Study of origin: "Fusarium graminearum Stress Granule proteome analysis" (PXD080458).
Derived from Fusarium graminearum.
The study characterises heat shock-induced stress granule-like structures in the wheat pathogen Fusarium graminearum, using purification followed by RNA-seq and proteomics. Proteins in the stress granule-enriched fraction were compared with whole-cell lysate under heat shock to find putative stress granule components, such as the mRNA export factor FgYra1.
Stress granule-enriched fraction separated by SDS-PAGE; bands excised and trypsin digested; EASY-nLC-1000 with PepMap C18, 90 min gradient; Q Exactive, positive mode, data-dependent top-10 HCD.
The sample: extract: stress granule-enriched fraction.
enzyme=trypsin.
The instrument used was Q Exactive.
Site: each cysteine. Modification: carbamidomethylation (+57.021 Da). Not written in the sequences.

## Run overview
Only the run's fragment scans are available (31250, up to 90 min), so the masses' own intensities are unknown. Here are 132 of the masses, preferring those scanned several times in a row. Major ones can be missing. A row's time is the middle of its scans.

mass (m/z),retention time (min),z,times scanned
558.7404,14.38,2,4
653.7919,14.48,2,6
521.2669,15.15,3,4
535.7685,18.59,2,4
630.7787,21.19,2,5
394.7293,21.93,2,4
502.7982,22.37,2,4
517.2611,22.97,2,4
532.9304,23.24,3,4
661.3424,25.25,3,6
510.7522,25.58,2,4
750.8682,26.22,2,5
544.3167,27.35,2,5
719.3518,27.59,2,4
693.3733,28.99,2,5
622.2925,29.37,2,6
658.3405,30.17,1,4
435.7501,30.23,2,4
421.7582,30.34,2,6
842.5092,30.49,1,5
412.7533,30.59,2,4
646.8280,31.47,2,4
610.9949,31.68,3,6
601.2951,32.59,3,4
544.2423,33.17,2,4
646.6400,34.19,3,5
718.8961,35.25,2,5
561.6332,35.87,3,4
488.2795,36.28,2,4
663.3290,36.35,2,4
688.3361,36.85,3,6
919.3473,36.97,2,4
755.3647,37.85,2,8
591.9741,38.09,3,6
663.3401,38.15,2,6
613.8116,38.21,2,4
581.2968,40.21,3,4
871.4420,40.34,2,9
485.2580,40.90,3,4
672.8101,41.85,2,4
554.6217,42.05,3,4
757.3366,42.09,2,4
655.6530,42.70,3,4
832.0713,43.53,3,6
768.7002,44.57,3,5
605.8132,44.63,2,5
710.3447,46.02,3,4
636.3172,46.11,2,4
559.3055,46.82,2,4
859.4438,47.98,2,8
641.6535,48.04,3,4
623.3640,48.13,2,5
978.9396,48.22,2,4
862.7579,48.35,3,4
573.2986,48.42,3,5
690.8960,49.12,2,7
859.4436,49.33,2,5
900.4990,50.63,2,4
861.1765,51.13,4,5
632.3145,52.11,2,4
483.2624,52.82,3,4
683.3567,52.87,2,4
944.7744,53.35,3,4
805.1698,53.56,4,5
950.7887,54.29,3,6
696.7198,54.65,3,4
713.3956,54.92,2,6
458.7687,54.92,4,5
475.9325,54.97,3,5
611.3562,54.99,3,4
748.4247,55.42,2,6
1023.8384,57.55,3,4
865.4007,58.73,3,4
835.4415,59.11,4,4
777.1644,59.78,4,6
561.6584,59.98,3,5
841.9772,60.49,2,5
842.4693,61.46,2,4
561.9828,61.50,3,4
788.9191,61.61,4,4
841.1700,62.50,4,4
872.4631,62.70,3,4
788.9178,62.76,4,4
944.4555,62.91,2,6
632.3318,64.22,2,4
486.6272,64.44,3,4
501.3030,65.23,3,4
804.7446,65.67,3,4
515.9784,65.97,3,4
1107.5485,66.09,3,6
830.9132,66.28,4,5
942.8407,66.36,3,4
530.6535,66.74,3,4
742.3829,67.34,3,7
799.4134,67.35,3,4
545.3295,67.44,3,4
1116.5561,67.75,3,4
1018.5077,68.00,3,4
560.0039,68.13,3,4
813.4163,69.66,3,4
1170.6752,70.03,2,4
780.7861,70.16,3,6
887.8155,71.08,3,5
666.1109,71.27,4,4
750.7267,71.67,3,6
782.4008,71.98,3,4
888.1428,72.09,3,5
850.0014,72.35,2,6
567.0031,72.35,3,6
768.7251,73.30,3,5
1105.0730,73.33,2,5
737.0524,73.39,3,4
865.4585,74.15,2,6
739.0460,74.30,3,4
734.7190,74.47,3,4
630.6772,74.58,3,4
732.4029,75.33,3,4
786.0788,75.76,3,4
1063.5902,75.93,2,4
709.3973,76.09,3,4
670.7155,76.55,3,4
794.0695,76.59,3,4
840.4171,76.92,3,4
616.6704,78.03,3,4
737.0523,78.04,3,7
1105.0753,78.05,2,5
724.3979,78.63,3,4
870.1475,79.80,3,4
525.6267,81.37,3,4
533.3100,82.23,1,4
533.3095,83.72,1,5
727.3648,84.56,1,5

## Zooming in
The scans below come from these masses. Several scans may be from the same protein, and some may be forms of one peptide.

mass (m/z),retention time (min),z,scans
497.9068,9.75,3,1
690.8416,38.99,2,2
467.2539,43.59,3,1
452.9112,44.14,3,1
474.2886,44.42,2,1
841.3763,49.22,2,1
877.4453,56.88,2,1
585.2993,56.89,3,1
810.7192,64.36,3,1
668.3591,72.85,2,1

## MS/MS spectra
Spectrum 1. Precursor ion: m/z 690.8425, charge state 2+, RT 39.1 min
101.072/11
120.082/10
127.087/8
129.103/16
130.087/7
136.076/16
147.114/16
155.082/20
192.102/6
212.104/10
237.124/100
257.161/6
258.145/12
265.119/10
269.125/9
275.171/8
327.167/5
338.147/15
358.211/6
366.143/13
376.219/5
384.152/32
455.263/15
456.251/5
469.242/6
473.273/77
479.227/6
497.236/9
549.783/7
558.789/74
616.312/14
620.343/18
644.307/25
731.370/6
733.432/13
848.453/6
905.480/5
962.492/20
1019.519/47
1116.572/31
ID: TYPGGGDLFPTQK
Probability: 99%
Annotated peaks: 101.072 -> immonium Q | 120.082 -> immonium F | 127.087 -> PG-CO internal | 129.103 -> y1-H2O | 130.087 -> y1-NH3 | 136.076 -> immonium Y | 147.114 -> y1 | 155.082 -> PG internal | 212.104 -> PGG internal | 237.124 -> a2 | 257.161 -> y2-H2O | 258.145 -> y2-NH3 | 265.119 -> b2 | 269.125 -> PGGG internal | 275.171 -> y2 | 327.167 -> PTQ internal | 358.211 -> y3-H2O | 376.219 -> y3 | 384.152 -> PGGGD internal | 455.263 -> y4-H2O | 456.251 -> y4-NH3 | 473.273 -> y4 | 497.236 -> PGGGDL internal | 549.783 -> y11-H2O++ | 558.789 -> y11++ | 620.343 -> y5 | 733.432 -> y6 | 848.453 -> y7 | 905.480 -> y8 | 962.492 -> y9 | 1019.519 -> y10 | 1116.572 -> y11

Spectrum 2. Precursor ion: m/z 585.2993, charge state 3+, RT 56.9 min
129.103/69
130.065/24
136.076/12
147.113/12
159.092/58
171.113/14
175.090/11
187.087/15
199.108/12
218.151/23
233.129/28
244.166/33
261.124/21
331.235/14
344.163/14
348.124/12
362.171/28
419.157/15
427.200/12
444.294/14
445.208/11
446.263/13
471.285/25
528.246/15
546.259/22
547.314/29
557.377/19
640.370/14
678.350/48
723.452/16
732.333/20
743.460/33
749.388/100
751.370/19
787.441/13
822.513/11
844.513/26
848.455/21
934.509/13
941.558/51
ID: GVPYTTTWVAMTDIAK
Probability: 99%
Annotated peaks: 129.103 -> a2 | 136.076 -> immonium Y | 147.113 -> y1 | 159.092 -> immonium W | 171.113 -> VA internal | 218.151 -> y2 | 233.129 -> PY-CO internal | 261.124 -> PY internal | 331.235 -> y3 | 344.163 -> PYT-H2O internal | 348.124 -> MTD internal | 362.171 -> PYT internal | 446.263 -> y4 | 547.314 -> y5 | 678.350 -> y6 | 749.388 -> y7 | 848.455 -> y8

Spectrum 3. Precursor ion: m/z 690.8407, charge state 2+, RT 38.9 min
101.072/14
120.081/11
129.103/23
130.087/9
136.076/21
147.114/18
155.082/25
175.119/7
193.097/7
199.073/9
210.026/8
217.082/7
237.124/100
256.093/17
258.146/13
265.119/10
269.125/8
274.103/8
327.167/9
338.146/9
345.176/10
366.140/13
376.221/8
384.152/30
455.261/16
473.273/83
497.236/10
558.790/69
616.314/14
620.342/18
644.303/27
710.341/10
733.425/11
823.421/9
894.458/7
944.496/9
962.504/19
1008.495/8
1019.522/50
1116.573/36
The same precursor as scan 1 and at about the same time. The peaks in common include that scan's y3, y4, y5, y6, y9, y10, y11 and y11++.
ID: TYPGGGDLFPTQK
Probability: 99%
Annotated peaks: 101.072 -> immonium Q | 120.081 -> immonium F | 129.103 -> y1-H2O | 130.087 -> y1-NH3 | 136.076 -> immonium Y | 147.114 -> y1 | 155.082 -> PG internal | 237.124 -> a2 | 258.146 -> y2-NH3 | 265.119 -> b2 | 269.125 -> PGGG internal | 327.167 -> PTQ internal | 376.221 -> y3 | 384.152 -> PGGGD internal | 455.261 -> y4-H2O | 473.273 -> y4 | 497.236 -> PGGGDL internal | 558.790 -> y11++ | 620.342 -> y5 | 733.425 -> y6 | 944.496 -> y9-H2O | 962.504 -> y9 | 1019.522 -> y10 | 1116.573 -> y11

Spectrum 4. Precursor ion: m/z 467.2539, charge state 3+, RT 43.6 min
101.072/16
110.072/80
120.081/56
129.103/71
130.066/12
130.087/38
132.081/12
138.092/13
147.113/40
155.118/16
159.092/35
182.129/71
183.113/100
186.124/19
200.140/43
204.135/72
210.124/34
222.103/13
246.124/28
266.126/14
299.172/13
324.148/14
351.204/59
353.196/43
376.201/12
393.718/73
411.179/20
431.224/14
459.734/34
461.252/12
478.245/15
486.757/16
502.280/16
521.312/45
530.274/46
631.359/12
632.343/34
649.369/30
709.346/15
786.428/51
ID: QVISWHQGIFGK
Probability: 99%
Annotated peaks: 101.072 -> a1 | 110.072 -> immonium H | 120.081 -> immonium F | 129.103 -> y1-H2O | 130.087 -> y1-NH3 | 147.113 -> y1 | 159.092 -> immonium W | 186.124 -> y2-H2O | 200.140 -> a2 | 204.135 -> y2 | 210.124 -> b2-H2O | 266.126 -> HQ internal | 299.172 -> QGI internal | 324.148 -> WH internal | 351.204 -> y3 | 376.201 -> b6++ | 393.718 -> y7++ | 411.179 -> SWH internal | 431.224 -> b7-H2O++ | 459.734 -> b8-H2O++ | 461.252 -> p-H2O+++ | 478.245 -> y8-NH3++ | 486.757 -> y8++ | 521.312 -> y5 | 530.274 -> y9++ | 632.343 -> y6-NH3 | 649.369 -> y6 | 786.428 -> y7

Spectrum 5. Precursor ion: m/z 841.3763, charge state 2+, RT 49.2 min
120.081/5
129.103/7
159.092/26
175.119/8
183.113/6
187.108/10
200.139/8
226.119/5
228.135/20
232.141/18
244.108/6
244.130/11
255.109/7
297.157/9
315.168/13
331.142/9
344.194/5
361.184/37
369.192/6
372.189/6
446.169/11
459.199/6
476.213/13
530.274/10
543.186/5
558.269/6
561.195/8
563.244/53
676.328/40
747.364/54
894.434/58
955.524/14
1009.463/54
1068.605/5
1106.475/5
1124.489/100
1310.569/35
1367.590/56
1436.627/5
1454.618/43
ID: AGVSGWDDFALSDEGR
Probability: 99%
Annotated peaks: 120.081 -> immonium F | 159.092 -> immonium W | 175.119 -> y1 | 187.108 -> VS internal | 200.139 -> a3 | 226.119 -> GVS-H2O internal | 228.135 -> b3 | 232.141 -> y2 | 244.108 -> GW internal | 244.130 -> GVS internal | 297.157 -> b4-H2O | 315.168 -> b4 | 331.142 -> SGW internal | 344.194 -> a5 | 361.184 -> y3 | 372.189 -> b5 | 446.169 -> SGWD internal | 476.213 -> y4 | 530.274 -> a6 | 558.269 -> b6 | 563.244 -> y5 | 676.328 -> y6 | 747.364 -> y7 | 894.434 -> y8 | 1009.463 -> y9 | 1106.475 -> y10-H2O | 1124.489 -> y10 | 1310.569 -> y11 | 1367.590 -> y12 | 1454.618 -> y13

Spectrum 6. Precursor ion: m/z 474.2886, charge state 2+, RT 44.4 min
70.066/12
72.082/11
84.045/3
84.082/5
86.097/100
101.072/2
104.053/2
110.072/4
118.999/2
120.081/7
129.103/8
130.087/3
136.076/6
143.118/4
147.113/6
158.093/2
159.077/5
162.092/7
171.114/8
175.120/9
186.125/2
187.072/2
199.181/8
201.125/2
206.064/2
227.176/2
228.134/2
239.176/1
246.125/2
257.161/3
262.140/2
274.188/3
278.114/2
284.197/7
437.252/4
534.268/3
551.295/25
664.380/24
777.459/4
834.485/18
ID: LGLINYVR
Probability: 99%
Annotated peaks: 72.082 -> immonium V | 86.097 -> immonium L/I | 136.076 -> immonium Y | 143.118 -> a2 | 158.093 -> y1-NH3 | 171.114 -> b2 | 175.120 -> y1 | 199.181 -> LI-CO internal | 227.176 -> LI internal | 228.134 -> IN internal | 257.161 -> y2-NH3 | 274.188 -> y2 | 278.114 -> NY internal | 284.197 -> b3 | 437.252 -> y3 | 534.268 -> y4-NH3 | 551.295 -> y4 | 664.380 -> y5 | 777.459 -> y6 | 834.485 -> y7

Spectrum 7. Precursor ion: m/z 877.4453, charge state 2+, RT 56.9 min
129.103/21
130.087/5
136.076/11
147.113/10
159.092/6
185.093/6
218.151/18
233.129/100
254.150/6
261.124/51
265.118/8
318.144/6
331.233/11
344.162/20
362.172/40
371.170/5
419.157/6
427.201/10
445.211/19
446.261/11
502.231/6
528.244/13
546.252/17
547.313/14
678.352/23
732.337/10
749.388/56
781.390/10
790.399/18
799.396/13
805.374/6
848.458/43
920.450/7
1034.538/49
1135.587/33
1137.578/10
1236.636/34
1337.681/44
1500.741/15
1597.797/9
Same neutral mass as scan 2, in a different charge state and at about the same time. Recurring here: scan 2's y1, y2, y3, y4, y5, y6, y7 and y8.
ID: GVPYTTTWVAMTDIAK
Probability: 99%
Annotated peaks: 129.103 -> a2 | 130.087 -> y1-NH3 | 136.076 -> immonium Y | 147.113 -> y1 | 159.092 -> immonium W | 218.151 -> y2 | 233.129 -> PY-CO internal | 254.150 -> b3 | 261.124 -> PY internal | 265.118 -> YT internal | 331.233 -> y3 | 344.162 -> PYT-H2O internal | 362.172 -> PYT internal | 446.261 -> y4 | 547.313 -> y5 | 678.352 -> y6 | 749.388 -> y7 | 790.399 -> y14-H2O++ | 799.396 -> y14++ | 848.458 -> y8 | 1034.538 -> y9 | 1135.587 -> y10 | 1236.636 -> y11 | 1337.681 -> y12 | 1500.741 -> y13 | 1597.797 -> y14

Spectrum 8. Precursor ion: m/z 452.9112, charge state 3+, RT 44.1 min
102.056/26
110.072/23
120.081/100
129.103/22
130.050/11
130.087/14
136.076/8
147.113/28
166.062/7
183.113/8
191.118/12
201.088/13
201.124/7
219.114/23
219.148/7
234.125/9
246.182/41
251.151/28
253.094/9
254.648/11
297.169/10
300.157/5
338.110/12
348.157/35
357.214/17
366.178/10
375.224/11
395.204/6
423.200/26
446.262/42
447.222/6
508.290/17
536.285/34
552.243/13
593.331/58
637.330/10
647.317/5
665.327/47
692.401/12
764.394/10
ID: LHDGLEVFAEVK
Probability: 99%
Annotated peaks: 102.056 -> immonium E | 110.072 -> immonium H | 120.081 -> immonium F | 129.103 -> y1-H2O | 130.087 -> y1-NH3 | 147.113 -> y1 | 191.118 -> FA-CO internal | 201.088 -> AE internal | 219.114 -> FA internal | 246.182 -> y2 | 251.151 -> b2 | 253.094 -> HD internal | 297.169 -> y5++ | 300.157 -> GLE internal | 348.157 -> FAE internal | 357.214 -> y3-H2O | 366.178 -> b3 | 375.224 -> y3 | 395.204 -> a4 | 423.200 -> b4 | 446.262 -> y4 | 447.222 -> EVFA internal | 508.290 -> a5 | 536.285 -> b5 | 593.331 -> y5 | 637.330 -> a6 | 647.317 -> b6-H2O | 665.327 -> b6 | 692.401 -> y6 | 764.394 -> b7

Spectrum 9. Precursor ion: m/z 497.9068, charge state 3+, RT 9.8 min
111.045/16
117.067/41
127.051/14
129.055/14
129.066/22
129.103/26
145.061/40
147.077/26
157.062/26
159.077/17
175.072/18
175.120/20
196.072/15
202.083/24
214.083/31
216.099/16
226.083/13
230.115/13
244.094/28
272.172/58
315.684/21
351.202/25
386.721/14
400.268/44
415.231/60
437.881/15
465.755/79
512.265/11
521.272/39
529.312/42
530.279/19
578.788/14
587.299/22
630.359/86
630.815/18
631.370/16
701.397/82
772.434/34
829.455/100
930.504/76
ID: GSSSNETGAATEKPR
Probability: 99%
Annotated peaks: 117.067 -> a2 | 127.051 -> b2-H2O | 129.066 -> GA internal | 145.061 -> b2 | 147.077 -> SS-CO internal | 157.062 -> SS-H2O internal | 159.077 -> TG internal | 175.072 -> SS internal | 175.120 -> y1 | 202.083 -> SN internal | 214.083 -> b3-H2O | 216.099 -> NE-CO internal | 226.083 -> NE-H2O internal | 230.115 -> TGA internal | 244.094 -> NE internal | 272.172 -> y2 | 315.684 -> y5++ | 351.202 -> y6++ | 386.721 -> y7++ | 400.268 -> y3 | 415.231 -> y8++ | 465.755 -> y9++ | 521.272 -> y10-H2O++ | 529.312 -> y4 | 530.279 -> y10++ | 578.788 -> y11-NH3++ | 587.299 -> y11++ | 630.359 -> y5 | 630.815 -> y12++ | 701.397 -> y6 | 772.434 -> y7 | 829.455 -> y8 | 930.504 -> y9

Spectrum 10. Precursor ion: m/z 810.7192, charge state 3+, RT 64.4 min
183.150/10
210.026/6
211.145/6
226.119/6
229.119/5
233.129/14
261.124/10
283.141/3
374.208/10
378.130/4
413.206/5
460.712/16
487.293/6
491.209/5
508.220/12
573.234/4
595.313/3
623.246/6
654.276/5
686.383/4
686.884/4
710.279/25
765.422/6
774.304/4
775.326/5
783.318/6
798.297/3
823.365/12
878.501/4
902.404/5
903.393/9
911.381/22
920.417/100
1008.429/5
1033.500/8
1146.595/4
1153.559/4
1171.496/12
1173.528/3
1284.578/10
ID: LDFDYEQPYILIPLSDCSNK
Probability: 99%
Annotated peaks: 183.150 -> IP-CO internal | 211.145 -> IP internal | 226.119 -> QP internal | 229.119 -> b2 | 233.129 -> PY-CO internal | 261.124 -> PY internal | 374.208 -> PYI internal | 378.130 -> DFD internal | 413.206 -> PLSD internal | 460.712 -> y8++ | 487.293 -> PYIL internal | 491.209 -> b4 | 508.220 -> y4 | 573.234 -> PLSDC internal | 623.246 -> y5 | 654.276 -> b5 | 710.279 -> y6 | 783.318 -> b6 | 823.365 -> y7 | 902.404 -> y8-H2O | 903.393 -> y8-NH3 | 911.381 -> b7 | 920.417 -> y8 | 1008.429 -> b8 | 1033.500 -> y9 | 1146.595 -> y10 | 1171.496 -> b9 | 1284.578 -> b10

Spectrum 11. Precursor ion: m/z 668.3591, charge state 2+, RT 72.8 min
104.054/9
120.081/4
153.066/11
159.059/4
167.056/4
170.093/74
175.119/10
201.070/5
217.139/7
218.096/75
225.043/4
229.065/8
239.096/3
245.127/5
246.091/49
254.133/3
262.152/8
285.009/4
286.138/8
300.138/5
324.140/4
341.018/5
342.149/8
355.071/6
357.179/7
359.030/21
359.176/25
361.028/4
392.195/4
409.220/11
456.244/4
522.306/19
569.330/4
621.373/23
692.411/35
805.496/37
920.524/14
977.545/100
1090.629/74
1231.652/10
ID: NMLGDLAVLFSR
Probability: 99%
Annotated peaks: 104.054 -> immonium M | 120.081 -> immonium F | 175.119 -> y1 | 218.096 -> a2 | 229.065 -> b2-NH3 | 245.127 -> y2-NH3 | 246.091 -> b2 | 262.152 -> y2 | 286.138 -> LGD internal | 342.149 -> b3-NH3 | 357.179 -> GDLA internal | 359.176 -> b3 | 392.195 -> y3-NH3 | 409.220 -> y3 | 522.306 -> y4 | 621.373 -> y5 | 692.411 -> y6 | 805.496 -> y7 | 920.524 -> y8 | 977.545 -> y9 | 1090.629 -> y10

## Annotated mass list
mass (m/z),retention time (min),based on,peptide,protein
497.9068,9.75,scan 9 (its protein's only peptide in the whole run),GSSSNETGAATEKPR,PIM1 (rests on one peptide)
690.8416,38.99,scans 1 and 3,TYPGGGDLFPTQK,GST N-terminal domain-containing protein (A0A4E9DP74)
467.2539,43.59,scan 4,QVISWHQGIFGK,GST N-terminal domain-containing protein (A0A4E9DP74)
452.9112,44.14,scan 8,LHDGLEVFAEVK,a variant or close relative of GST N-terminal domain-containing protein (A0A4E9DP74)
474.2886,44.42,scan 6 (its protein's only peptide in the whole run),LGLINYVR,Uncharacterized protein (A0A4U9EGB7) (rests on one peptide)
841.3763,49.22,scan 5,AGVSGWDDFALSDEGR,GST N-terminal domain-containing protein (A0A4E9DP74)
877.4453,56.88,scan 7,GVPYTTTWVAMTDIAK,GST N-terminal domain-containing protein (A0A4E9DP74)
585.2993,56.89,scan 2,GVPYTTTWVAMTDIAK,GST N-terminal domain-containing protein (A0A4E9DP74)
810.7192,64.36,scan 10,LDFDYEQPYILIPLSDCSNK,GST N-terminal domain-containing protein (A0A4E9DP74)
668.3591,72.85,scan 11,NMLGDLAVLFSR,GST N-terminal domain-containing protein (A0A4E9DP74)

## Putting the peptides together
- Scans 1, 2, 3, 4, 5, 7, 8, 10 and 11: 7 peptides of GST N-terminal domain-containing protein (FUG_LOCUS402578, A0A4E9DP74, Gibberella zeae) or of its close relatives.